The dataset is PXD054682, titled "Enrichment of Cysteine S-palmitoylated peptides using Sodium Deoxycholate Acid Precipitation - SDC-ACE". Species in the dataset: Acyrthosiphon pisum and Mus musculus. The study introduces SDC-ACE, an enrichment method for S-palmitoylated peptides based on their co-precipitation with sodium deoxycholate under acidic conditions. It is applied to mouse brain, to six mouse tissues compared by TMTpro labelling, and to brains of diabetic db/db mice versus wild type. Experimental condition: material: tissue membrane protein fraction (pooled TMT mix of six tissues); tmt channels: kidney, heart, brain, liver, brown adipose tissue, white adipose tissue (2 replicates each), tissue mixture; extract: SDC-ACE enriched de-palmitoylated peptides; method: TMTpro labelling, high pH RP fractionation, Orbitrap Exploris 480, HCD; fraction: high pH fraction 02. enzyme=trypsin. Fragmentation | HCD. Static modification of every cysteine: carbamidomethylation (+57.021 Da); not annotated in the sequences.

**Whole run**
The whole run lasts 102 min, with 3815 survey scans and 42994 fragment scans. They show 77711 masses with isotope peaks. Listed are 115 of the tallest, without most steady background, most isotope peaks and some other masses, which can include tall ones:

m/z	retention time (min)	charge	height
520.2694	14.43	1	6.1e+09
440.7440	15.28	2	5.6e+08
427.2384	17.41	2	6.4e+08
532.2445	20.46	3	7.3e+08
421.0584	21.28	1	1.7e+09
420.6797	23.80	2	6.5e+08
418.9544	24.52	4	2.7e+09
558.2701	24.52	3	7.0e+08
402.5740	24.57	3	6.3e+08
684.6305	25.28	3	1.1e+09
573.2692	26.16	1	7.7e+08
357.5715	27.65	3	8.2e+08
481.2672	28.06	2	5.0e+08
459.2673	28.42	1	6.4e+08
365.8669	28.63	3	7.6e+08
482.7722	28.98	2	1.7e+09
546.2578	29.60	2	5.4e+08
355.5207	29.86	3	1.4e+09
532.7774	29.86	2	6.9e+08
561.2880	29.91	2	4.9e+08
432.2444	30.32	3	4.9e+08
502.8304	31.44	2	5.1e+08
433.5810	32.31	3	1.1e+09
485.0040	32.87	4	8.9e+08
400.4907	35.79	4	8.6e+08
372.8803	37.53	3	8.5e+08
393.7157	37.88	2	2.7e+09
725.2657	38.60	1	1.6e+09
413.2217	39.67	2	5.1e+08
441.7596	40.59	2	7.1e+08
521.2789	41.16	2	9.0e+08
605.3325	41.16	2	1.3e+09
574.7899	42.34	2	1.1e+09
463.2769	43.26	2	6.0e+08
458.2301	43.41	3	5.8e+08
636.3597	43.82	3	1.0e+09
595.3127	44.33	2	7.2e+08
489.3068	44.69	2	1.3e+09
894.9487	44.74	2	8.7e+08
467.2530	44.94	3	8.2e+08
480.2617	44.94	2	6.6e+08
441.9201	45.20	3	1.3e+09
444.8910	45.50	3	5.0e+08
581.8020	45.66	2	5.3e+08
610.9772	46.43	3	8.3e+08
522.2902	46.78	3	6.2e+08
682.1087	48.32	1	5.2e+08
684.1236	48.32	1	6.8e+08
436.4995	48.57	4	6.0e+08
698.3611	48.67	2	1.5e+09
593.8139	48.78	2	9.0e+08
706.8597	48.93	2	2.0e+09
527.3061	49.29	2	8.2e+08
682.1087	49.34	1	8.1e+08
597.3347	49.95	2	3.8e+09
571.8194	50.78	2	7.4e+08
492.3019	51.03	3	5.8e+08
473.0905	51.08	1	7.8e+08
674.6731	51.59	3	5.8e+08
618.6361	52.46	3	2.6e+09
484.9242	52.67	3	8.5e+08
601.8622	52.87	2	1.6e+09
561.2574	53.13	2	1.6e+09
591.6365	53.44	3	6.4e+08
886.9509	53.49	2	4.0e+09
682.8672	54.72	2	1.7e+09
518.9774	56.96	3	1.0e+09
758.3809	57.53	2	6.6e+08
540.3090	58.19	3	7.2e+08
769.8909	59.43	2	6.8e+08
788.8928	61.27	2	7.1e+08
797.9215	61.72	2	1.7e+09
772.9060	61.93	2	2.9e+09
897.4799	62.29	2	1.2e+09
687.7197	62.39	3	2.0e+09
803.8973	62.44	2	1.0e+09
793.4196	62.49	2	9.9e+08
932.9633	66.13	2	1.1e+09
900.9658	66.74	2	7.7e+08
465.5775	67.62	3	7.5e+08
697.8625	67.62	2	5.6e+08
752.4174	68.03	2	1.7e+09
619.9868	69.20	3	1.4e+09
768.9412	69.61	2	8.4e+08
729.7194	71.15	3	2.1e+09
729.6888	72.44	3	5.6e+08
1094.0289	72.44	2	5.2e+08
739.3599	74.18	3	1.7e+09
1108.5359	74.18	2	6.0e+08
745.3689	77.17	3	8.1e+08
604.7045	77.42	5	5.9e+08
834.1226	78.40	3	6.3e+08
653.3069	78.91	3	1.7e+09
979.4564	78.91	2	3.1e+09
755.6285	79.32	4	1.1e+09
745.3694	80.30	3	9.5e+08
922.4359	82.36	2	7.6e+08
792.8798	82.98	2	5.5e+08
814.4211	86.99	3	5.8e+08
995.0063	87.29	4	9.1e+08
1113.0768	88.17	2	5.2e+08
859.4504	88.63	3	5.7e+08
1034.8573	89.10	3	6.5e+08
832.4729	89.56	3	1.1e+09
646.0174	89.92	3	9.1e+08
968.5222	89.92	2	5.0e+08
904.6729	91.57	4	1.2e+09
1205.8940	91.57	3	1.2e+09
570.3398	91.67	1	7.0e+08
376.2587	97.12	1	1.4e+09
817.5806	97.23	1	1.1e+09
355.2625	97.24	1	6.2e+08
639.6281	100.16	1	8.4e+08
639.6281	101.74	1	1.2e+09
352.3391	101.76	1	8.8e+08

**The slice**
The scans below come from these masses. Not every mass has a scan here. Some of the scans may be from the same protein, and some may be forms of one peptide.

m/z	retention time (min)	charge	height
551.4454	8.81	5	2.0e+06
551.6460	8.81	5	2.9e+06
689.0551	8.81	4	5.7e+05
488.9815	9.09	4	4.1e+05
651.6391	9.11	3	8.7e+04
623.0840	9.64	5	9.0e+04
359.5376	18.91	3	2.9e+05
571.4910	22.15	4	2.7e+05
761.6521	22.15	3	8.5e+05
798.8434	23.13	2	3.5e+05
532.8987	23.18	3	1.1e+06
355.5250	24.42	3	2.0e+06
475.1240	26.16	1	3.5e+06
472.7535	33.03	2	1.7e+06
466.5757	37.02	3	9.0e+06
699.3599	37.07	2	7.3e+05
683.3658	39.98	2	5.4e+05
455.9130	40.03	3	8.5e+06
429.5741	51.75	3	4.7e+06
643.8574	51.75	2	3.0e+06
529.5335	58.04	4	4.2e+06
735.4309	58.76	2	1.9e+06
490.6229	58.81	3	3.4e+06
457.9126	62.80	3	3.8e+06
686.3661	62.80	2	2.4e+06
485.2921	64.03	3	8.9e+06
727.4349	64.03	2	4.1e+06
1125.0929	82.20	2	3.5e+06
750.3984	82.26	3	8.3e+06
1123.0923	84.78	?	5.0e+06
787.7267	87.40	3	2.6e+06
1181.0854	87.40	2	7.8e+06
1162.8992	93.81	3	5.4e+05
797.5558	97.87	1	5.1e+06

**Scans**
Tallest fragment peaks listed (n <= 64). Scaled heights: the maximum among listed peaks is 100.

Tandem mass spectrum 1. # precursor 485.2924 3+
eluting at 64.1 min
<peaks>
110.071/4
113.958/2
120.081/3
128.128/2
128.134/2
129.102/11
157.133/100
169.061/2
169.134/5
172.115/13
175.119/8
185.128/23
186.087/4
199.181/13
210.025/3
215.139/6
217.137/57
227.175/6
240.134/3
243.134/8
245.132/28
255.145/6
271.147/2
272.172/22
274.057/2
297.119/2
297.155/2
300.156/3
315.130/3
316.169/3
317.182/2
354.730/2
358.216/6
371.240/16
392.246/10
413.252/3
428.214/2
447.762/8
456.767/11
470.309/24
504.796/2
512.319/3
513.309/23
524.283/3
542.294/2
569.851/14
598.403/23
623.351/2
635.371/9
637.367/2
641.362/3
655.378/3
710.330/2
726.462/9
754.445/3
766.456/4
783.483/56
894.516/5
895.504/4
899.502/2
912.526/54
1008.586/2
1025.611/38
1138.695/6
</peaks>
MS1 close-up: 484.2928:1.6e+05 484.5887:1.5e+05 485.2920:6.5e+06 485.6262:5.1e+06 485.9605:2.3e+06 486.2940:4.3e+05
Sequence: AIMLLEGQKVVPR, probability 99%
Peak labels: {"a2": 157.133, "y1": 175.119, "b2": 185.128, "int. GQ": 186.087, "int. LL-CO": 199.181, "int. LE-CO": 215.139, "int. IM-CO": 217.137, "int. LL": 227.175, "int. LE": 243.134, "int. IM": 245.132, "y2-NH3": 255.145, "y2": 272.172, "int. EGQ-H2O": 297.119, "int. LEG": 300.156, "int. EGQ": 315.130, "b3": 316.169, "int. IML": 358.216, "y3": 371.240, "y7^2": 392.246, "int. GQKV": 413.252, "int. LEGQ": 428.214, "y8-H2O^2": 447.762, "y8^2": 456.767, "y4": 470.309, "y9-NH3^2": 504.796, "y9^2": 513.309, "y10^2": 569.851, "y5": 598.403, "y11^2": 635.371, "y6": 726.462, "y7-NH3": 766.456, "y7": 783.483, "y8-H2O": 894.516, "y8-NH3": 895.504, "y8": 912.526, "y9-NH3": 1008.586, "y9": 1025.611, "y10": 1138.695}

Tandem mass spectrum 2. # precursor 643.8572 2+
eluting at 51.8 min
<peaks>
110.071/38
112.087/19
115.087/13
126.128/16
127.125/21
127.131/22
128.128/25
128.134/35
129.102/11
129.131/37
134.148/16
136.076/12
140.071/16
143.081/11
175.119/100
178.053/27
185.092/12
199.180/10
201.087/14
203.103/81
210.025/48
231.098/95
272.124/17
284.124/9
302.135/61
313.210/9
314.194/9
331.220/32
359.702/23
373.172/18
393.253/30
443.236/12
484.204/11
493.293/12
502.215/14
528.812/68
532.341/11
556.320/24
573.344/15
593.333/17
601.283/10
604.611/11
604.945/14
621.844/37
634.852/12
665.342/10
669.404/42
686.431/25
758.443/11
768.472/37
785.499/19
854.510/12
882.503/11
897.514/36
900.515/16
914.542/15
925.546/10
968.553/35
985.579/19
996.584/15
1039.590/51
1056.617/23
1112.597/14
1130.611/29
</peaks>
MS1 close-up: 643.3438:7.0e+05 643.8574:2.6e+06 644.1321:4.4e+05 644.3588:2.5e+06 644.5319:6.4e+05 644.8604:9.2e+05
Sequence: TEAAEVLLERR, probability 99%
Peak labels: {"imm R-NH3": 112.087, "int. AA-CO": 115.087, "int. AA": 143.081, "y1": 175.119, "int. EA": 201.087, "a2": 203.103, "b2": 231.098, "int. EAA": 272.124, "b3-H2O": 284.124, "b3": 302.135, "y2-H2O": 313.210, "y2-NH3": 314.194, "y2": 331.220, "b4": 373.172, "y6^2": 393.253, "y3-NH3": 443.236, "b5-H2O": 484.204, "y8^2": 493.293, "b5": 502.215, "y9^2": 528.812, "y4-NH3": 556.320, "y4": 573.344, "y10^2": 593.333, "b6": 601.283, "parent-H2O^2": 634.852, "y5-NH3": 669.404, "y5": 686.431, "y6-NH3": 768.472, "y6": 785.499, "y7-NH3": 897.514, "y7": 914.542, "y8-NH3": 968.553, "y8": 985.579, "y9-NH3": 1039.590, "y9": 1056.617, "b10": 1112.597}

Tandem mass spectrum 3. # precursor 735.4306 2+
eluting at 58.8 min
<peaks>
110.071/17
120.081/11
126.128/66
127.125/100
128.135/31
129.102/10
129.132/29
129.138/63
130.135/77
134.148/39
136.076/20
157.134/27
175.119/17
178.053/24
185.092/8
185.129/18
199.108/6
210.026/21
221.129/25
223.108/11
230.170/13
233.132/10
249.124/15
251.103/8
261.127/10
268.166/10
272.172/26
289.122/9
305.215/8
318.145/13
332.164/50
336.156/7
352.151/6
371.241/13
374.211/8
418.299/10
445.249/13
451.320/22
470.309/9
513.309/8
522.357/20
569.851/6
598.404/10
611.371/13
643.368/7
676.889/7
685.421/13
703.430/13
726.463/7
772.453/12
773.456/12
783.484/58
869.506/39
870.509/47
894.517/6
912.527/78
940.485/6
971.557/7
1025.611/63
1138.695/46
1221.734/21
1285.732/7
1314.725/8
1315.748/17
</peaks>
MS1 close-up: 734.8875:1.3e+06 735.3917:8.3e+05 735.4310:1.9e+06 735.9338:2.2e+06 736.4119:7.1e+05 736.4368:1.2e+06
Relative to scan 1, this peptide measures about 15.99 Da heavier. Recurring here: that scan's y5, y6, y7, y8, y9, y9^2, y10 and y10^2. Shifted by that mass, divided by the ion's charge: that scan's b3 to 332.164, y11^2 to 643.368.
Sequence: AIM[Oxidation]LLEGQKVVPR, probability 99%
Peak labels: {"a2": 157.134, "y1": 175.119, "b2": 185.129, "b3-CH4SO": 268.166, "y2": 272.172, "b3": 332.164, "y3": 371.241, "int. IM[Oxidation]L": 374.211, "b4": 445.249, "y4": 470.309, "y9^2": 513.309, "y10^2": 569.851, "y5": 598.404, "y11-CH4SO^2": 611.371, "y11^2": 643.368, "parent-CH4SO^2": 703.430, "y6": 726.463, "y7": 783.484, "y8-H2O": 894.517, "y8": 912.527, "y9": 1025.611, "y10": 1138.695, "y11-CH4SO": 1221.734, "y11": 1285.732}

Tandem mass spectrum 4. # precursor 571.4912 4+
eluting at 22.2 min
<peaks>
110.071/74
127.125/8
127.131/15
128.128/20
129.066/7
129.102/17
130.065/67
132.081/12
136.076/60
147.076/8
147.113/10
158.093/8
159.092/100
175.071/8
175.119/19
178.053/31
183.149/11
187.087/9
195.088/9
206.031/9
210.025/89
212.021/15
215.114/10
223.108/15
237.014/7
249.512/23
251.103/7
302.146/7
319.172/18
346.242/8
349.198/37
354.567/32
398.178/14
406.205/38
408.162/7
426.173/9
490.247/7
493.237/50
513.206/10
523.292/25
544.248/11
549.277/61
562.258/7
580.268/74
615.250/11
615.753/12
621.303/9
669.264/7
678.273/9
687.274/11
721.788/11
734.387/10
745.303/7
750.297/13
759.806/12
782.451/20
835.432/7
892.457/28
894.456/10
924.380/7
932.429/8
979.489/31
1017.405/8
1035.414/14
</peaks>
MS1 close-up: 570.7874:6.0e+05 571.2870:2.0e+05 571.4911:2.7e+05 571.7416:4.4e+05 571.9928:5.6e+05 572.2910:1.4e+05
Sequence: SGSGHSSSYGQHGSGSGWSSSSGR, probability 90%
Peak labels: {"imm H": 110.071, "imm Y": 136.076, "int. SS-CO": 147.076, "y1-NH3": 158.093, "imm W": 159.092, "int. SS": 175.071, "y1": 175.119, "int. GH": 195.088, "y2-NH3": 215.114, "int. SY-CO": 223.108, "int. SY": 251.103, "y3-NH3": 302.146, "y3": 319.172, "a5": 398.178, "y4": 406.205, "b5-H2O": 408.162, "b5": 426.173, "y5": 493.237, "b6": 513.206, "y6-H2O": 562.258, "y6": 580.268, "b13^2": 615.250, "b13^2 isotope": 615.753, "b8-H2O": 669.264, "b15-H2O^2": 678.273, "b8": 687.274, "b16-H2O^2": 721.788, "b17-H2O^2": 750.297, "b11-H2O": 1017.405, "b11": 1035.414}

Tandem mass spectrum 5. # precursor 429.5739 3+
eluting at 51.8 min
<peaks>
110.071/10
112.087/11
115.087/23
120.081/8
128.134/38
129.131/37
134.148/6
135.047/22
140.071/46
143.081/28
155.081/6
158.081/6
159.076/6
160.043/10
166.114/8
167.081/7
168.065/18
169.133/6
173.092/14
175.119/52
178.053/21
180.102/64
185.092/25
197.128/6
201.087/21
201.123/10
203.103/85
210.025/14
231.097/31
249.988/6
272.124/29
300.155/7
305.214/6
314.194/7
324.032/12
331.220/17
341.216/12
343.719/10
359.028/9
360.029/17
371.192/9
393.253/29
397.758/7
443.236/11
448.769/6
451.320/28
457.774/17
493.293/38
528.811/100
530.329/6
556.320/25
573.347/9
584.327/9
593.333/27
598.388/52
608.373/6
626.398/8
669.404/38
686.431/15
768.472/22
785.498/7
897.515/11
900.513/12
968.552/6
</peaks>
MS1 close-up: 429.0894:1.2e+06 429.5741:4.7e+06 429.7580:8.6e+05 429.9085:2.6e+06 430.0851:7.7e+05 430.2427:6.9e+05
The same neutral mass as scan 2, at another charge and at about the same time. The peaks in common include scan 2's y2, y4, y5, y6, y6^2, y8^2, y9^2 and y10^2.
Sequence: TEAAEVLLERR, probability 99%
Peak labels: {"imm R-NH3": 112.087, "int. AA-CO": 115.087, "int. AA": 143.081, "y2^2": 166.114, "int. EA-CO": 173.092, "y1": 175.119, "int. EA": 201.087, "a2": 203.103, "b2": 231.097, "int. EAA": 272.124, "int. AEV": 300.155, "y2-NH3": 314.194, "y2": 331.220, "y5^2": 343.719, "int. AAEV": 371.192, "y6^2": 393.253, "y3-NH3": 443.236, "y7-H2O^2": 448.769, "y7^2": 457.774, "y8^2": 493.293, "y9^2": 528.811, "y4-NH3": 556.320, "y4": 573.347, "y10-H2O^2": 584.327, "y10^2": 593.333, "y5-NH3": 669.404, "y5": 686.431, "y6-NH3": 768.472, "y6": 785.498, "y7-NH3": 897.515, "y8-NH3": 968.552}

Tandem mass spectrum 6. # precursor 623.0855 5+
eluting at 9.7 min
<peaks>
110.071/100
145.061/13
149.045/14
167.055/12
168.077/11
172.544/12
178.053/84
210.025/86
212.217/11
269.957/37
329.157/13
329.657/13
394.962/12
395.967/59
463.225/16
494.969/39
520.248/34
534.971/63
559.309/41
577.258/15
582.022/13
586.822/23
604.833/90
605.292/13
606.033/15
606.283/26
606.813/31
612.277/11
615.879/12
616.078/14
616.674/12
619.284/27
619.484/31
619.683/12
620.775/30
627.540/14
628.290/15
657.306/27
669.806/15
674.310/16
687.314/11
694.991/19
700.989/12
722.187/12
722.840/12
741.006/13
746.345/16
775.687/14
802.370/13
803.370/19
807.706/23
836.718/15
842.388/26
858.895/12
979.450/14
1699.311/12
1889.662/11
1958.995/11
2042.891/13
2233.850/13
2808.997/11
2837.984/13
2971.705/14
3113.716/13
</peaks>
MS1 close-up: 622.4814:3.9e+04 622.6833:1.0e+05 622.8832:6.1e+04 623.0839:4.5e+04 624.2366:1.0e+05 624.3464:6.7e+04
Sequence: QGSGSGHSPSRGRHGSGSGHSSSHGQHGSGSGR selected as M+1, probability 60%
Peak labels: {"imm H": 110.071, "b2-H2O": 168.077, "y7^2": 329.157, "y7^2 isotope": 329.657, "y5": 463.225, "y6": 520.248, "y12^2": 577.258, "parent-H2O^5": 619.284, "parent-H2O^5 isotope": 619.484, "parent-H2O^5 2nd isotope": 619.683, "y13^2": 620.775, "y7": 657.306, "y9": 842.388, "y10": 979.450}

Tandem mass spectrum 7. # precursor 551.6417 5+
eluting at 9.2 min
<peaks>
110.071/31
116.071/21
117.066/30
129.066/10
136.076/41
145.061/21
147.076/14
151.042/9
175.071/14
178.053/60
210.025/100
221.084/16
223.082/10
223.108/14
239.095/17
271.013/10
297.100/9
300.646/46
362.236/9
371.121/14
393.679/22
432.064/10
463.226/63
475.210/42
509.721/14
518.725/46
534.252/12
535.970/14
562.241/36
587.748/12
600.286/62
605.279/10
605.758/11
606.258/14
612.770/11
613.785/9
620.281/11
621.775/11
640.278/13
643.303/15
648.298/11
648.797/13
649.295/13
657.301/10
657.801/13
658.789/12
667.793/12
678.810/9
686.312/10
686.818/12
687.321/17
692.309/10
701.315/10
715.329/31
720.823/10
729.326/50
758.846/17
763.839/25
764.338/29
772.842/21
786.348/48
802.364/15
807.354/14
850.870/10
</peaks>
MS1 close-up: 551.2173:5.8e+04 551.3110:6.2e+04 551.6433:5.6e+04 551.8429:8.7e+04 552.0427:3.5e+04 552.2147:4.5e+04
Sequence: SGQSSRGERHGSSSGSSSSYGQ[Deamidated]HGSGSR, probability 80%
Peak labels: {"imm H": 110.071, "a2": 117.066, "imm Y": 136.076, "b2": 145.061, "int. SS-CO": 147.076, "int. SS": 175.071, "y6^2": 300.646, "y8^2": 393.679, "y5": 463.226, "y9^2": 475.210, "y10-H2O^2": 509.721, "y10^2": 518.725, "y11^2": 562.241, "y6": 600.286, "y12^2": 605.758, "y12^2 isotope": 606.258, "b12^2": 613.785, "b13-H2O^2": 648.298, "b13-H2O^2 isotope": 648.797, "b13-H2O^2 2nd isotope": 649.295, "b13^2": 657.301, "b13^2 isotope": 657.801, "b14-NH3^2": 692.309, "y7": 729.326, "b16-H2O^2": 763.839, "b16-H2O^2 isotope": 764.338, "b16^2": 772.842, "y8": 786.348, "b17-H2O^2": 807.354, "b18-H2O^2": 850.870}

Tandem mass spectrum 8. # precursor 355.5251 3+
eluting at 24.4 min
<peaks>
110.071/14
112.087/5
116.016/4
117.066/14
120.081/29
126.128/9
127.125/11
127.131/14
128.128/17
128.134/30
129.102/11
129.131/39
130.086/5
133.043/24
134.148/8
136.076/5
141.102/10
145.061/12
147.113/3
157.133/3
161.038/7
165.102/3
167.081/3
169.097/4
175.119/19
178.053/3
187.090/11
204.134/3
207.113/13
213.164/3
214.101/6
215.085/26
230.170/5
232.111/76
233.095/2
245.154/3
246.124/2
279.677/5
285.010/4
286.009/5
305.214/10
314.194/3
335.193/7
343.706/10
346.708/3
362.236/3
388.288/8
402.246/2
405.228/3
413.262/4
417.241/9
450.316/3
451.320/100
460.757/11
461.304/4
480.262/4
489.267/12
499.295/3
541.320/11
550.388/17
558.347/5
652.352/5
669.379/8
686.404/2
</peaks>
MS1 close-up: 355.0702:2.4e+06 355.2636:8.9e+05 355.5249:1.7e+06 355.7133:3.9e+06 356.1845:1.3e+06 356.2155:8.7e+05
Sequence: SGSFQGAVRR, probability 99%
Peak labels: {"imm R-NH3": 112.087, "a2": 117.066, "imm F": 120.081, "b2": 145.061, "y1": 175.119, "y5^2": 279.677, "y2-NH3": 314.194, "y6-NH3^2": 335.193, "y6^2": 343.706, "y3-NH3": 413.262, "y7^2": 417.241, "y8^2": 460.757, "y9-H2O^2": 480.262, "y9^2": 489.267, "y5-NH3": 541.320, "y5": 558.347, "y6-NH3": 669.379, "y6": 686.404}

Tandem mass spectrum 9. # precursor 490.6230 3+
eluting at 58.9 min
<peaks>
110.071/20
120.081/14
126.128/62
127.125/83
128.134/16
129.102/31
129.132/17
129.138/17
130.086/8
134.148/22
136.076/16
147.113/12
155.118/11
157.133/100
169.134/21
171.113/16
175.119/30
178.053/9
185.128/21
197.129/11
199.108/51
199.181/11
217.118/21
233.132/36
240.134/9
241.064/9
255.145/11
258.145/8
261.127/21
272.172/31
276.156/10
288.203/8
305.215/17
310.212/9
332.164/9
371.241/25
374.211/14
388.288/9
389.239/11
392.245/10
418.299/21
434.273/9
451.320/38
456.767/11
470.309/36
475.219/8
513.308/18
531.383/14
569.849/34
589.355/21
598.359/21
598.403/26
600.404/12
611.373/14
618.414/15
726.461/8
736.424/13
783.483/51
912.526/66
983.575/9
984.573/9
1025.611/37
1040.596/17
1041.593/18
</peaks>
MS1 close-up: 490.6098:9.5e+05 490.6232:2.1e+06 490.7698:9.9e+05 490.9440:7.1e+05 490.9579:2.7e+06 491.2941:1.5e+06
Same neutral mass as scan 3, in a different charge state and at about the same time. Shared peaks include scan 3's y4, y5, y6, y7, y8, y9, y9^2 and y10^2.
Sequence: AIM[Oxidation]LLEGQKVVPR, probability 99%
Peak labels: {"a2": 157.133, "y1": 175.119, "b2": 185.128, "y2-NH3": 255.145, "y2": 272.172, "b3": 332.164, "y3": 371.241, "int. IM[Oxidation]L": 374.211, "y7^2": 392.245, "y8^2": 456.767, "y4": 470.309, "y9^2": 513.308, "y10^2": 569.849, "y5": 598.403, "y6": 726.461, "y7": 783.483, "y8": 912.526, "y9": 1025.611}

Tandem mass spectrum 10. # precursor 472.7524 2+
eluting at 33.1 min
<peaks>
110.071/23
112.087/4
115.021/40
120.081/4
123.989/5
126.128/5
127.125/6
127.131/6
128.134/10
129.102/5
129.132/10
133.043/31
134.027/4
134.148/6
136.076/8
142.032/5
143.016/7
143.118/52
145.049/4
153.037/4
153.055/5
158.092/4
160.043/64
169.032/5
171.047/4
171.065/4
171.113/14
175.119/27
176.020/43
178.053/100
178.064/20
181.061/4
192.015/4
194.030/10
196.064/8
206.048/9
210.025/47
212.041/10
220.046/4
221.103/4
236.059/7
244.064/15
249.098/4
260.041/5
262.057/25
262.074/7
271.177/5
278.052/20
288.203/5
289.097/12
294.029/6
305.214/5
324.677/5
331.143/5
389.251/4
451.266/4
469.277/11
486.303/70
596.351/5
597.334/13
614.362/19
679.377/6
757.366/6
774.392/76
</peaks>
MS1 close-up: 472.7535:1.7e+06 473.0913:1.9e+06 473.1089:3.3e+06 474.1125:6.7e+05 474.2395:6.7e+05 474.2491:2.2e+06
Sequence: AVCQPTLR, probability 99%
Peak labels: {"imm R-NH3": 112.087, "imm C(cam)": 133.043, "a2": 143.118, "y1-NH3": 158.092, "b2": 171.113, "y1": 175.119, "y2-NH3": 271.177, "y2": 288.203, "b3": 331.143, "y3": 389.251, "y4-NH3": 469.277, "y4": 486.303, "y5-H2O": 596.351, "y5-NH3": 597.334, "y5": 614.362, "y6-NH3": 757.366, "y6": 774.392}

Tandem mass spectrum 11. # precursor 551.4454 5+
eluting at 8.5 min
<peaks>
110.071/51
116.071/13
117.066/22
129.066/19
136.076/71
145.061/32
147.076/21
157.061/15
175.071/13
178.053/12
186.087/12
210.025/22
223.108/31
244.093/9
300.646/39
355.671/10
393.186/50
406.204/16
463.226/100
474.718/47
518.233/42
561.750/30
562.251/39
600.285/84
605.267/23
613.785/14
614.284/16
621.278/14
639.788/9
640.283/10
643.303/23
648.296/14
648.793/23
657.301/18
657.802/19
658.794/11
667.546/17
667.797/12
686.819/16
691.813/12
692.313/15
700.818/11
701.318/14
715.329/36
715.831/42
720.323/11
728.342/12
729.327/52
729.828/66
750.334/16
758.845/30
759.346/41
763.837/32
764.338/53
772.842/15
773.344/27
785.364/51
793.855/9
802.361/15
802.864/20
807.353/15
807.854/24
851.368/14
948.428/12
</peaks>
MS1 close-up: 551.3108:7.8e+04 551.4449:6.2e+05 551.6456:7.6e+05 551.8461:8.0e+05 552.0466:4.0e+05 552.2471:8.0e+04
Sequence: SGQSSRGERHGSSSGSSSSYGQHGSGSR, probability 99%
Peak labels: {"imm H": 110.071, "a2": 117.066, "imm Y": 136.076, "b2": 145.061, "int. SS-CO": 147.076, "int. SS-H2O": 157.061, "int. SS": 175.071, "int. GQ": 186.087, "y6^2": 300.646, "y7-H2O^2": 355.671, "y8^2": 393.186, "y4": 406.204, "y5": 463.226, "y9^2": 474.718, "y10^2": 518.233, "y11^2": 561.750, "y11^2 isotope": 562.251, "y6": 600.285, "y12^2": 605.267, "b12^2": 613.785, "b12^2 isotope": 614.284, "b13-H2O^2": 648.296, "b13^2": 657.301, "b13^2 isotope": 657.802, "b14-H2O^2": 691.813, "b14-H2O^2 isotope": 692.313, "b14^2": 700.818, "b14^2 isotope": 701.318, "b15-H2O^2": 720.323, "y7": 728.342, "b15^2": 729.327, "b15^2 isotope": 729.828, "b16-H2O^2": 763.837, "b16-H2O^2 isotope": 764.338, "b16^2": 772.842, "b16^2 isotope": 773.344, "y8": 785.364, "b17-H2O^2": 807.353, "b17-H2O^2 isotope": 807.854, "b18-NH3^2": 851.368, "y9": 948.428}

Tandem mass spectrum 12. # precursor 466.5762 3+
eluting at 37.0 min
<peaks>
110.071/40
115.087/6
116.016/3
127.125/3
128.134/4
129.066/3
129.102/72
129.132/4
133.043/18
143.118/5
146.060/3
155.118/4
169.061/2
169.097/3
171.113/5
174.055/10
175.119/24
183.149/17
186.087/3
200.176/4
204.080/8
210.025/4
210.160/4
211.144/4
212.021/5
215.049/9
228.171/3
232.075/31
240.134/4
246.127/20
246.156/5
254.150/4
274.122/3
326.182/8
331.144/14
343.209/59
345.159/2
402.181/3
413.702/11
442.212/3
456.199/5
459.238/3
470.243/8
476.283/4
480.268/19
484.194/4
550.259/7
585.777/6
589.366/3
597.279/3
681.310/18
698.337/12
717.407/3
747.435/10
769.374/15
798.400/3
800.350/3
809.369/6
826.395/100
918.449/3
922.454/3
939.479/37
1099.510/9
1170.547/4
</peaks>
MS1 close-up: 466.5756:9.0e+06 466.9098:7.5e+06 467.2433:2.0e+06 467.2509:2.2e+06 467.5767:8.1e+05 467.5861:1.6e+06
Sequence: KVACIGAW[Dioxidation]HPAR, probability 90%
Peak labels: {"imm H": 110.071, "int. GA": 129.066, "imm C(cam)": 133.043, "int. VA-CO": 143.118, "int. PA": 169.097, "int. VA": 171.113, "y1": 175.119, "a2": 200.176, "int. AC-CO": 204.080, "b2-H2O": 210.160, "b2-NH3": 211.144, "b2": 228.171, "int. AC": 232.075, "int. CI-CO": 246.127, "y2": 246.156, "int. CI": 274.122, "y3-NH3": 326.182, "int. VAC": 331.144, "y3": 343.209, "int. ACI": 345.159, "int. ACIG": 402.181, "y7^2": 413.702, "b4-NH3": 442.212, "b4": 459.238, "y8^2": 470.243, "y4": 480.268, "int. GAW[Dioxidation]H": 484.194, "y9^2": 550.259, "y10^2": 585.777, "y5-NH3": 681.310, "y5": 698.337, "y6": 769.374, "y7-NH3": 809.369, "y7": 826.395, "b8": 918.449, "y8-NH3": 922.454, "y8": 939.479, "y9": 1099.510, "y10": 1170.547}

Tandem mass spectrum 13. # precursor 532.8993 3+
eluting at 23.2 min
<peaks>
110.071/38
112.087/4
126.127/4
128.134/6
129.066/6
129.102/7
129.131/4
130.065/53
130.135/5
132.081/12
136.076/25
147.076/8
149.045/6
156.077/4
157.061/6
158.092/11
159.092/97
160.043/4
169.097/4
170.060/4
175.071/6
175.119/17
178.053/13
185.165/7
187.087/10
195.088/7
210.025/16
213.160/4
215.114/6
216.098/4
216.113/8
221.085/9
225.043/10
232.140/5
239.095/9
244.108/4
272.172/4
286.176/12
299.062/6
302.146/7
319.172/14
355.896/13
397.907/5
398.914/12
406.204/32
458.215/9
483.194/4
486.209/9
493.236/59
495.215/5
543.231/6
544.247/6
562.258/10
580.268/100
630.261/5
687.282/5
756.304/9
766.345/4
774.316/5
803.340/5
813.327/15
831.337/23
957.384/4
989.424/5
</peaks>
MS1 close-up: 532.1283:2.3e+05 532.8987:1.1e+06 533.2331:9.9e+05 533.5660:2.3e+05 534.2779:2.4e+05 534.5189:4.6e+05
Compared with scan 4, the neutral mass is about 686.26 Da lighter. Recurring here: that scan's y1, y3, y4, y5 and y6.
Sequence: YGQHGSGSGWSSSSGR, probability 99%
Peak labels: {"imm H": 110.071, "imm R-NH3": 112.087, "imm Y": 136.076, "int. SS-CO": 147.076, "int. SS-H2O": 157.061, "y1-NH3": 158.092, "imm W": 159.092, "int. SS": 175.071, "y1": 175.119, "int. HG": 195.088, "y2-NH3": 215.114, "int. GW-CO": 216.113, "y2": 232.140, "int. GW": 244.108, "y3-NH3": 302.146, "y3": 319.172, "y4": 406.204, "a4": 458.215, "b4": 486.209, "y5": 493.236, "b5": 543.231, "y6-H2O": 562.258, "y6": 580.268, "b6": 630.261, "b7": 687.282, "b8-H2O": 756.304, "y7": 766.345, "b8": 774.316, "a9": 803.340, "b9-H2O": 813.327, "b9": 831.337}

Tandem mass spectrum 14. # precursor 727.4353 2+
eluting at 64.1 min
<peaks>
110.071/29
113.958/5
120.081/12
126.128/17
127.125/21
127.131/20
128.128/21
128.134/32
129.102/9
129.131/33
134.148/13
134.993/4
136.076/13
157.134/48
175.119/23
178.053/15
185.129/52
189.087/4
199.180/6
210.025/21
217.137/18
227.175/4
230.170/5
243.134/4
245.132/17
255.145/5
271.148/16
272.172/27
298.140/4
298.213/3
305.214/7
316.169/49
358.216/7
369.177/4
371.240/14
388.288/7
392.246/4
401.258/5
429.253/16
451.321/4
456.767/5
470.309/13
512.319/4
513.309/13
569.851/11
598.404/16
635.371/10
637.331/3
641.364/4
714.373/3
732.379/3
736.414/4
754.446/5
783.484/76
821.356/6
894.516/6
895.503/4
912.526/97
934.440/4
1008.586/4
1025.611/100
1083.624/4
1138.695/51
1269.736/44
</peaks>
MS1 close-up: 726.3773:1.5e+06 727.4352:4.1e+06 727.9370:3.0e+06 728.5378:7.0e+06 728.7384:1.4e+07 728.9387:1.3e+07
Same neutral mass as scan 1, at another charge and at about the same time. Recurring here: that scan's y7^2, y8, y8^2, y9, y9^2, y10, y10^2 and y11^2.
Sequence: AIMLLEGQKVVPR, probability 99%
Peak labels: {"a2": 157.134, "y1": 175.119, "b2": 185.129, "int. LL-CO": 199.180, "int. IM-CO": 217.137, "int. LL": 227.175, "int. LE": 243.134, "int. IM": 245.132, "y2-NH3": 255.145, "y2": 272.172, "b3": 316.169, "int. IML": 358.216, "y3": 371.240, "y7^2": 392.246, "a4": 401.258, "b4": 429.253, "y8^2": 456.767, "y4": 470.309, "y9^2": 513.309, "y10^2": 569.851, "y5": 598.404, "y11^2": 635.371, "y7": 783.484, "y8-H2O": 894.516, "y8-NH3": 895.503, "y8": 912.526, "y9-NH3": 1008.586, "y9": 1025.611, "b10": 1083.624, "y10": 1138.695, "y11": 1269.736}

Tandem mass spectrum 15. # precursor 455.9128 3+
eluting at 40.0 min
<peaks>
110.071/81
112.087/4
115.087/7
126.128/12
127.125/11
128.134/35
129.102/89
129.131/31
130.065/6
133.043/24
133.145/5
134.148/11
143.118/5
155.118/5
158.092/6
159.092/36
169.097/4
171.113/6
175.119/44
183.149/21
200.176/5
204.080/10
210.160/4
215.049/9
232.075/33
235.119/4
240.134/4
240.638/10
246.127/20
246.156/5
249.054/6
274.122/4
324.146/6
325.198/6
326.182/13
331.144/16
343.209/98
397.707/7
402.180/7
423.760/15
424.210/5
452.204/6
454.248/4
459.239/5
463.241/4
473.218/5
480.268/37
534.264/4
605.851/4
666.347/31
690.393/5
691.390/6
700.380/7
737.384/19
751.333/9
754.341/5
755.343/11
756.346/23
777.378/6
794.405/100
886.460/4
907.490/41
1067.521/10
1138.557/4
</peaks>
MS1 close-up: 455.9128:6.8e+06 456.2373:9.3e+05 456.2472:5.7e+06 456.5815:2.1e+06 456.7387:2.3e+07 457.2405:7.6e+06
Compared with scan 12, the neutral mass is about 31.99 Da lighter. Shared peaks include that scan's b4, y1, y2, y3 and y4. Shifted by that mass, divided by the ion's charge: scan 12's b8 to 886.460, y5 to 666.347, y6 to 737.384, y7 to 794.405, y7^2 to 397.707.
Sequence: KVACIGAWHPAR, probability 99%
Peak labels: {"imm H": 110.071, "imm R-NH3": 112.087, "imm C(cam)": 133.043, "int. VA-CO": 143.118, "y1-NH3": 158.092, "imm W": 159.092, "int. PA": 169.097, "int. VA": 171.113, "y1": 175.119, "a2": 200.176, "int. AC-CO": 204.080, "b2-H2O": 210.160, "int. AC": 232.075, "int. HP": 235.119, "y4^2": 240.638, "int. CI-CO": 246.127, "y2": 246.156, "int. CI": 274.122, "int. WH": 324.146, "y3-H2O": 325.198, "y3-NH3": 326.182, "int. VAC": 331.144, "y3": 343.209, "y7^2": 397.707, "int. ACIG": 402.180, "int. GAWH": 452.204, "y8^2": 454.248, "b4": 459.239, "y4-NH3": 463.241, "y4": 480.268, "y9^2": 534.264, "y5": 666.347, "b7": 700.380, "y6": 737.384, "y7-NH3": 777.378, "y7": 794.405, "b8": 886.460, "y8": 907.490, "y9": 1067.521, "y10": 1138.557}

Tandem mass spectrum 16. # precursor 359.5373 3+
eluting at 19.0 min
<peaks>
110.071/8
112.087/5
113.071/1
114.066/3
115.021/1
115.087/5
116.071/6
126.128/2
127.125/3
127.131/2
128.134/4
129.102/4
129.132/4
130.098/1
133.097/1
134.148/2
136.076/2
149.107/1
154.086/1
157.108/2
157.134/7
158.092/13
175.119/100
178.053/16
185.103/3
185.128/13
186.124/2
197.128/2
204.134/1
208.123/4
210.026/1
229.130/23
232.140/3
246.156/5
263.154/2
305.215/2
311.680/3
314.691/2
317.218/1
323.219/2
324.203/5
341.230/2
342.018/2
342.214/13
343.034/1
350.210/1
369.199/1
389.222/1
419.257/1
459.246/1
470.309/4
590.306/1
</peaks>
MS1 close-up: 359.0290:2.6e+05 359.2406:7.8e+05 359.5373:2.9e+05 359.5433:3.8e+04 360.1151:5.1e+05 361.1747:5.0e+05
Sequence: RRYVETPR, probability 30%
Peak labels: {"imm R-NH3": 112.087, "imm Y": 136.076, "b2^2": 157.108, "y1-NH3": 158.092, "y1": 175.119, "b3-NH3": 459.246}

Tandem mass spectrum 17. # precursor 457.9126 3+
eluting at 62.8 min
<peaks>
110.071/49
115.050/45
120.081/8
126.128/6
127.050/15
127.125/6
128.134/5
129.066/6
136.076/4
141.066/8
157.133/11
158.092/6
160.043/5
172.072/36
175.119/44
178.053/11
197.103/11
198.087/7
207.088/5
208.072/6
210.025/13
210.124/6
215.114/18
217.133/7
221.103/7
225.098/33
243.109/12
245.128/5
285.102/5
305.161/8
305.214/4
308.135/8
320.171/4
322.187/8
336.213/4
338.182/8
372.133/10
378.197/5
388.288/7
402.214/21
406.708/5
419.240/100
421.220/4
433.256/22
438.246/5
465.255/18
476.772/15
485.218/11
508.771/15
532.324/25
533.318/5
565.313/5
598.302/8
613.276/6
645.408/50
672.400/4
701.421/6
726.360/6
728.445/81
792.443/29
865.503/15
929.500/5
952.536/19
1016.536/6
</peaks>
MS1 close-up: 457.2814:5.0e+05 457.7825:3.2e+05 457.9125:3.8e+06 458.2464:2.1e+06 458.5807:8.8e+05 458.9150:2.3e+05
Sequence: GGGAISHM[Oxidation]LLPFR, probability 99%
Peak labels: {"imm H": 110.071, "b2": 115.050, "imm F": 120.081, "int. GA": 129.066, "y1-NH3": 158.092, "b3": 172.072, "y1": 175.119, "y3^2": 210.124, "a4": 215.114, "int. PF-CO": 217.133, "b4-H2O": 225.098, "b4": 243.109, "int. PF": 245.128, "int. HM[Oxidation]": 285.102, "y2-NH3": 305.161, "y2": 322.187, "b5-H2O": 338.182, "int. SHM[Oxidation]": 372.133, "y3-NH3": 402.214, "y3": 419.240, "y7-CH4SO^2": 433.256, "y7^2": 465.255, "y8-CH4SO^2": 476.772, "int. ISHM[Oxidation]": 485.218, "y8^2": 508.771, "y4": 532.324, "y9^2": 565.313, "y5": 645.408, "y6-CH4SO": 728.445, "y6": 792.443, "y7-CH4SO": 865.503, "y7": 929.500, "y8-CH4SO": 952.536, "y8": 1016.536}

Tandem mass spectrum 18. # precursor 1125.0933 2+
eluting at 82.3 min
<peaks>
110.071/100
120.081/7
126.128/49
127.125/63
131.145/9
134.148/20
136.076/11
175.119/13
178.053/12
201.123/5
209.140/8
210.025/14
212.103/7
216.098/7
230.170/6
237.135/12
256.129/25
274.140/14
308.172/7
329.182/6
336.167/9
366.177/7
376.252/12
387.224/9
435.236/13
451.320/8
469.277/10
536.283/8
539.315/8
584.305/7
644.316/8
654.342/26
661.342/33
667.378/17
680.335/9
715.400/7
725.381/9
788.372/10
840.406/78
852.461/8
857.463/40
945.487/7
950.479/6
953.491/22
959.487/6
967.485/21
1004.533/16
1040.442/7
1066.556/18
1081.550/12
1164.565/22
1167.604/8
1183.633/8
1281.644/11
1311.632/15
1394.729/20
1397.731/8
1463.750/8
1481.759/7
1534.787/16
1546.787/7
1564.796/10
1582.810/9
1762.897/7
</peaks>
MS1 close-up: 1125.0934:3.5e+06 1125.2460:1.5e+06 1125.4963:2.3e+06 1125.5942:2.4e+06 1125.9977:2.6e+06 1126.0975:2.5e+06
Sequence: SSVLSQLHDVTNLSTPTHVTL, probability 99%
Peak labels: {"imm H": 110.071, "b3-H2O": 256.129, "b3": 274.140, "int. LSQ": 329.182, "int. PTH": 336.167, "int. LHD": 366.177, "b4": 387.224, "int. PTHV": 435.236, "y4": 469.277, "int. PTHVT": 536.283, "b11^2": 584.305, "y6": 667.378, "b7": 715.400, "b8": 852.461, "b18-H2O^2": 950.479, "b18^2": 959.487, "b9": 967.485, "b10": 1066.556, "b11": 1167.604, "y11": 1183.633, "b12": 1281.644, "b13": 1394.729, "y13": 1397.731, "b14-H2O": 1463.750, "b14": 1481.759, "y14": 1534.787, "b15-H2O": 1564.796, "b15": 1582.810, "b17-H2O": 1762.897}

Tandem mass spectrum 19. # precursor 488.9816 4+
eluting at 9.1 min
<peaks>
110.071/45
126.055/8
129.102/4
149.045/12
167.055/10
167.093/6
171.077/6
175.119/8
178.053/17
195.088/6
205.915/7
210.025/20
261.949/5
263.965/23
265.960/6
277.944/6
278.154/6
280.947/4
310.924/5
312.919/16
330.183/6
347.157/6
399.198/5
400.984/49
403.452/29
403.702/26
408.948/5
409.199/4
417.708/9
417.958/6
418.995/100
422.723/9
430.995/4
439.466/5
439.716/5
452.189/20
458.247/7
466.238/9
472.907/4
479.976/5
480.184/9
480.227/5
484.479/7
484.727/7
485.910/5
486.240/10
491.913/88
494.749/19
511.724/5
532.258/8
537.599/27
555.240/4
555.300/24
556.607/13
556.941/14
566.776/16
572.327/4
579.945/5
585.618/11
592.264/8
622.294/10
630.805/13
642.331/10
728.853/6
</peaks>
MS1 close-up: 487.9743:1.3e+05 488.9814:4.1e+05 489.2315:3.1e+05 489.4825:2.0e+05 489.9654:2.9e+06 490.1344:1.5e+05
Sequence: [Gln->pyro-Glu]-QSSGHGRQGSGSGQSPSRGR, probability 99%
Peak labels: {"imm H": 110.071, "int. GH-CO": 167.093, "a2": 171.077, "y1": 175.119, "int. GH": 195.088, "y5-NH3^2": 278.154, "y6^2": 330.183, "b7^2": 347.157, "y17^4": 417.708, "y17^4 isotope": 417.958, "y8^2": 422.723, "y18^4": 439.466, "y18^4 isotope": 439.716, "a5": 452.189, "y4-NH3": 458.247, "y9^2": 466.238, "y14^3": 472.907, "b5": 480.184, "parent-H2O^4": 484.479, "parent-NH3^4": 484.727, "y10-NH3^2": 486.240, "y15^3": 491.913, "y10^2": 494.749, "b11^2": 511.724, "y16^3": 537.599, "b12^2": 555.240, "y5-NH3": 555.300, "y17^3": 556.607, "y17^3 isotope": 556.941, "y12^2": 566.776, "y5": 572.327, "y18^3": 585.618, "y13-NH3^2": 622.294, "y13^2": 630.805, "y6-NH3": 642.331, "y15-NH3^2": 728.853}

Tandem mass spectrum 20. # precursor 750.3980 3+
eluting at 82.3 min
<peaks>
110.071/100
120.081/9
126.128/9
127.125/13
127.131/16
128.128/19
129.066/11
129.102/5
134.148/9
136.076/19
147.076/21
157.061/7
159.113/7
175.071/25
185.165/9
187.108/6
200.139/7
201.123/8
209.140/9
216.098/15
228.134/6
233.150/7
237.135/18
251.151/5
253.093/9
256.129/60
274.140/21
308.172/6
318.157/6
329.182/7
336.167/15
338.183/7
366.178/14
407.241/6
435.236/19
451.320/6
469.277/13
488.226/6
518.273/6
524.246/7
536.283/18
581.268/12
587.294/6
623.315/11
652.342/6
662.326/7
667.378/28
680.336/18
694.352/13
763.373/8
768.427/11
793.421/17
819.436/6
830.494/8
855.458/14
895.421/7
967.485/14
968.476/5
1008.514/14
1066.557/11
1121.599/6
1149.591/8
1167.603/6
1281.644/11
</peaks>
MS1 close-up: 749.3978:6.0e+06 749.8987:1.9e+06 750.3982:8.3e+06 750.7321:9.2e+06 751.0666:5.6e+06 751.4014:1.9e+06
Same neutral mass as scan 18, in a different charge state and at about the same time. Recurring here: scan 18's b3, b9, b10, b11, b12, y4 and y6.
Sequence: SSVLSQLHDVTNLSTPTHVTL, probability 99%
Peak labels: {"imm H": 110.071, "a2": 147.076, "b2-H2O": 157.061, "int. SV-CO": 159.113, "b2": 175.071, "int. SV": 187.108, "int. NL-CO": 200.139, "int. LS": 201.123, "int. HV-CO": 209.140, "int. SQ": 216.098, "int. NL": 228.134, "y2": 233.150, "int. HV": 237.135, "int. LH": 251.151, "int. HD": 253.093, "b3-H2O": 256.129, "b3": 274.140, "int. PTH-H2O": 318.157, "int. LSQ": 329.182, "int. PTH": 336.167, "int. THV": 338.183, "int. LHD": 366.178, "int. PTHV": 435.236, "y4": 469.277, "int. PTHVT": 536.283, "y6": 667.378, "y7": 768.427, "y8": 855.458, "b9": 967.485, "b10": 1066.557, "b11-H2O": 1149.591, "b11": 1167.603, "b12": 1281.644}

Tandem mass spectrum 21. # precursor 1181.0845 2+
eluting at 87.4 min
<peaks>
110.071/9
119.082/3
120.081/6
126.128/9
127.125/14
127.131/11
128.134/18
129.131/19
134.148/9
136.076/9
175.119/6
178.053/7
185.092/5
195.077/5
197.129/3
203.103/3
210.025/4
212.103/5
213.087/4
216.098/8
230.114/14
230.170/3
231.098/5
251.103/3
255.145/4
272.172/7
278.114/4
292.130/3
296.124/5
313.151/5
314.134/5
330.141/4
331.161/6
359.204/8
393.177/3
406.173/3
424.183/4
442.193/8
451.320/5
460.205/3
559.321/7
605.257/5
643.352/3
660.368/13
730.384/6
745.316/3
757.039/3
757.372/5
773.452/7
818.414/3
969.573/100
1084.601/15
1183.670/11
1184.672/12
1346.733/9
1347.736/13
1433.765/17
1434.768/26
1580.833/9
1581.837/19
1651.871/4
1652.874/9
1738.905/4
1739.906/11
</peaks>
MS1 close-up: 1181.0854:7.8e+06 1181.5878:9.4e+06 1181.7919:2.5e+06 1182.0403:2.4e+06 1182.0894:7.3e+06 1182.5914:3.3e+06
Sequence: ETTQYSAFSYVDPVITSISPR, probability 99%
Peak labels: {"imm F": 120.081, "imm Y": 136.076, "y1": 175.119, "int. SP": 185.092, "int. PV": 197.129, "a2": 203.103, "int. TQ-H2O": 212.103, "b2-H2O": 213.087, "int. TQ": 230.114, "b2": 231.098, "int. YS": 251.103, "y2-NH3": 255.145, "y2": 272.172, "int. QY": 292.130, "int. TTQ-H2O": 313.151, "b3-H2O": 314.134, "int. TTQ": 331.161, "y3": 359.204, "int. TQY": 393.177, "b4-H2O": 442.193, "b4": 460.205, "y5": 559.321, "b5-H2O": 605.257, "y6": 660.368, "y7": 773.452, "y9": 969.573, "y10": 1084.601, "y11": 1183.670, "y11 isotope": 1184.672, "y12": 1346.733, "y12 isotope": 1347.736, "y13": 1433.765, "y13 isotope": 1434.768, "y14": 1580.833, "y15": 1651.871, "y16": 1738.905}

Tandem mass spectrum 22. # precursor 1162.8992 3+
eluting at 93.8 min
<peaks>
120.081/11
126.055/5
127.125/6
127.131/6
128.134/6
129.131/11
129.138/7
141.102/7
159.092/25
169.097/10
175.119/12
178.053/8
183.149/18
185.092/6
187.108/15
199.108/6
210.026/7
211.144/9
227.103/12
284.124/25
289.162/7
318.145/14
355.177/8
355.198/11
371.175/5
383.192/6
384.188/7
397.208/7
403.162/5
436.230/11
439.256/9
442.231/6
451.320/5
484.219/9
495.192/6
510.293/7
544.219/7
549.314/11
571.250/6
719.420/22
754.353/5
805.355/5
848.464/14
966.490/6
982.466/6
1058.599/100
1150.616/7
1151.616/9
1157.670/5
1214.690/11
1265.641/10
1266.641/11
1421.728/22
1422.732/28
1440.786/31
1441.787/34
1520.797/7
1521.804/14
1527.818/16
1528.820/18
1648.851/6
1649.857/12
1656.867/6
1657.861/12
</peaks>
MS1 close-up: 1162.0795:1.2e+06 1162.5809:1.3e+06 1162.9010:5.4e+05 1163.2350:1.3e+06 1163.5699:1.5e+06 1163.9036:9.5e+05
Sequence: FCVPARQCPIM[Oxidation]DPAWEAPEGVPIDAIIFGGR selected as M+1, probability 60%; FCVPARQCPIMDPAWEAP[Oxidation]EGVPIDAIIFGGR selected as M+1, probability 5%; FCVP[Oxidation]ARQCPIMDPAWEAPEGVPIDAIIFGGR selected as M+1, probability 5%; FCVPARQCP[Oxidation]IMDPAWEAPEGVPIDAIIFGGR selected as M+1, probability 5%
Peak labels (best match): {"imm F": 120.081, "imm W": 159.092, "y1": 175.119, "int. DPA": 284.124, "y3": 289.162, "int. PAW": 355.177, "int. CPI": 371.175, "int. PEGV": 383.192, "int. PIDA": 397.208, "y4": 436.230, "int. PAWE": 484.219, "int. PIDAI": 510.293, "y5": 549.314, "y8": 848.464, "y10": 1058.599, "y11": 1157.670, "y12": 1214.690, "y14": 1440.786, "y14 isotope": 1441.787}

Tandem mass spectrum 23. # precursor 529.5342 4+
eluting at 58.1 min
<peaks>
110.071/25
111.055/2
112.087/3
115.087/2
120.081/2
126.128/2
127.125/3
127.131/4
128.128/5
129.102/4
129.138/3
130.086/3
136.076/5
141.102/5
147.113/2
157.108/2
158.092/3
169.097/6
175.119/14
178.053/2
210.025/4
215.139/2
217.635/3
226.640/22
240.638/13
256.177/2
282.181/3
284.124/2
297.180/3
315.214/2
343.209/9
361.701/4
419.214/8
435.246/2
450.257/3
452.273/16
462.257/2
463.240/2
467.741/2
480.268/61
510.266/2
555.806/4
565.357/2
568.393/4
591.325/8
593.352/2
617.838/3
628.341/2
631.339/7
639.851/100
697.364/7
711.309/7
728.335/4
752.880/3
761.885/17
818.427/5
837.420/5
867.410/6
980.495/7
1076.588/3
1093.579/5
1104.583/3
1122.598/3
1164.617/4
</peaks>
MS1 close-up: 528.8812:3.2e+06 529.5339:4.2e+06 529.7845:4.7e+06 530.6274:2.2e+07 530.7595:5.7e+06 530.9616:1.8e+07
Sequence: RVSHIEDPALIRW[Dioxidation]TYAR, probability 90%
Peak labels: {"imm H": 110.071, "imm R-NH3": 112.087, "b2-NH3^2": 120.081, "imm Y": 136.076, "int. PA-CO": 141.102, "y1-H2O": 157.108, "y1-NH3": 158.092, "int. PA": 169.097, "y1": 175.119, "b4^2": 240.638, "b2": 256.177, "int. PAL": 282.181, "int. DPA": 284.124, "b5^2": 297.180, "a3": 315.214, "b3": 343.209, "b6^2": 361.701, "b7^2": 419.214, "a4": 452.273, "b4-H2O": 462.257, "b4-NH3": 463.240, "b8^2": 467.741, "b4": 480.268, "y4": 510.266, "y8^2": 555.806, "a5": 565.357, "y9^2": 591.325, "b5": 593.352, "y10-NH3^2": 631.339, "y10^2": 639.851, "y11^2": 697.364, "y5-NH3": 711.309, "y5": 728.335, "y12-H2O^2": 752.880, "y12^2": 761.885, "y13^2": 818.427, "b7": 837.420, "y6-NH3": 867.410, "y7-NH3": 980.495, "y8-NH3": 1093.579, "y9-NH3": 1164.617}

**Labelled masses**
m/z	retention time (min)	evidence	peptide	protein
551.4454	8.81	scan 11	SGQSSRGERHGSSSGSSSSYGQHGSGSR	HRNR of Homo sapiens, a contaminant
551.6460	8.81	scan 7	SGQSSRGERHGSSSGSSSSYGQ[Deamidated]HGSGSR (uncertain)	HRNR of Homo sapiens, a contaminant, if the peptide is right
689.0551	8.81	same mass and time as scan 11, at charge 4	SGQSSRGERHGSSSGSSSSYGQHGSGSR	HRNR of Homo sapiens, a contaminant
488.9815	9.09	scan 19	[Gln->pyro-Glu]-QSSGHGRQGSGSGQSPSRGR	HRNR of Homo sapiens, a contaminant
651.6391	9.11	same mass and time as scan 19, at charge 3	[Gln->pyro-Glu]-QSSGHGRQGSGSGQSPSRGR	HRNR of Homo sapiens, a contaminant
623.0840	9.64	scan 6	QGSGSGHSPSRGRHGSGSGHSSSHGQHGSGSGR selected as M+1 (uncertain)	HRNR of Homo sapiens, a contaminant, if the peptide is right
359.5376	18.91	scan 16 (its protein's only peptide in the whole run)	RRYVETPR (only a guess)	Nefl, if the peptide is right (rests on one peptide)
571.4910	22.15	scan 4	SGSGHSSSYGQHGSGSGWSSSSGR	HRNR of Homo sapiens, a contaminant
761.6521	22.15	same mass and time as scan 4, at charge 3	SGSGHSSSYGQHGSGSGWSSSSGR	HRNR of Homo sapiens, a contaminant
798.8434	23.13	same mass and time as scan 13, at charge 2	YGQHGSGSGWSSSSGR	HRNR of Homo sapiens, a contaminant
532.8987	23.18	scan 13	YGQHGSGSGWSSSSGR	HRNR of Homo sapiens, a contaminant
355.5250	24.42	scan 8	SGSFQGAVRR	Atp2b3
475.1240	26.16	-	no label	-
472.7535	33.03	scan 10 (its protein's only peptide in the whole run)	AVCQPTLR	Wwc2 (rests on one peptide)
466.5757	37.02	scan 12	KVACIGAW[Dioxidation]HPAR	Rpl3 (or a close relative)
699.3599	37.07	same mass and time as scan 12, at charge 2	KVACIGAW[Dioxidation]HPAR	Rpl3 (or a close relative)
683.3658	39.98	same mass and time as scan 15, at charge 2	KVACIGAWHPAR	Rpl3 (or a close relative)
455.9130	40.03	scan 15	KVACIGAWHPAR	Rpl3 (or a close relative)
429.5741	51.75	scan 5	TEAAEVLLERR	Hibch
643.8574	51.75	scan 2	TEAAEVLLERR	Hibch
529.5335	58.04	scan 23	RVSHIEDPALIRW[Dioxidation]TYAR	Ndufb4
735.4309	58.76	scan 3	AIM[Oxidation]LLEGQKVVPR	Sdr39u1
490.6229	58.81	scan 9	AIM[Oxidation]LLEGQKVVPR	Sdr39u1
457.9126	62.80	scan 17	GGGAISHM[Oxidation]LLPFR	Sdr39u1
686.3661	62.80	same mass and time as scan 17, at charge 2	GGGAISHM[Oxidation]LLPFR	Sdr39u1
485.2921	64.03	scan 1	AIMLLEGQKVVPR	Sdr39u1
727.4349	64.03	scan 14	AIMLLEGQKVVPR	Sdr39u1
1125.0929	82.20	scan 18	SSVLSQLHDVTNLSTPTHVTL	Atp2b3
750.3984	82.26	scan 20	SSVLSQLHDVTNLSTPTHVTL	Atp2b3
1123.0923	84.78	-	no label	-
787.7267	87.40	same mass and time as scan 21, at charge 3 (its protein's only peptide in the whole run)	ETTQYSAFSYVDPVITSISPR	Met (rests on one peptide)
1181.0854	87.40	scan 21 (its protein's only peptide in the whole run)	ETTQYSAFSYVDPVITSISPR	Met (rests on one peptide)
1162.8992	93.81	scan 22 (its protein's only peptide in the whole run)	FCVPARQCPIM[Oxidation]DPAWEAPEGVPIDAIIFGGR selected as M+1 (uncertain)	Pck2, if the peptide is right (rests on one peptide)
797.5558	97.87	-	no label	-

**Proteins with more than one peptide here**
- Scans 1, 3, 9, 14 and 17: 2 peptides of Epimerase family protein SDR39U1 (Sdr39u1, Q5M8N4). These scans cover residues 164-176 and 258-270 of its 293 residues.
- Scans 4, 11, 13 and 19: 4 peptides of Hornerin (HRNR, Q86YZ3, Homo sapiens), a common contaminant. These scans cover residues 1367-1390, 1434-1461 and 1698-1717 of its 2850 residues. Scans 6 and 7 may belong here too.
- Scans 8, 18 and 20: 2 peptides of Calcium-transporting ATPase (Atp2b3, A2ALL9). These scans cover residues 1124-1133 and 1135-1155 of its 1173 residues.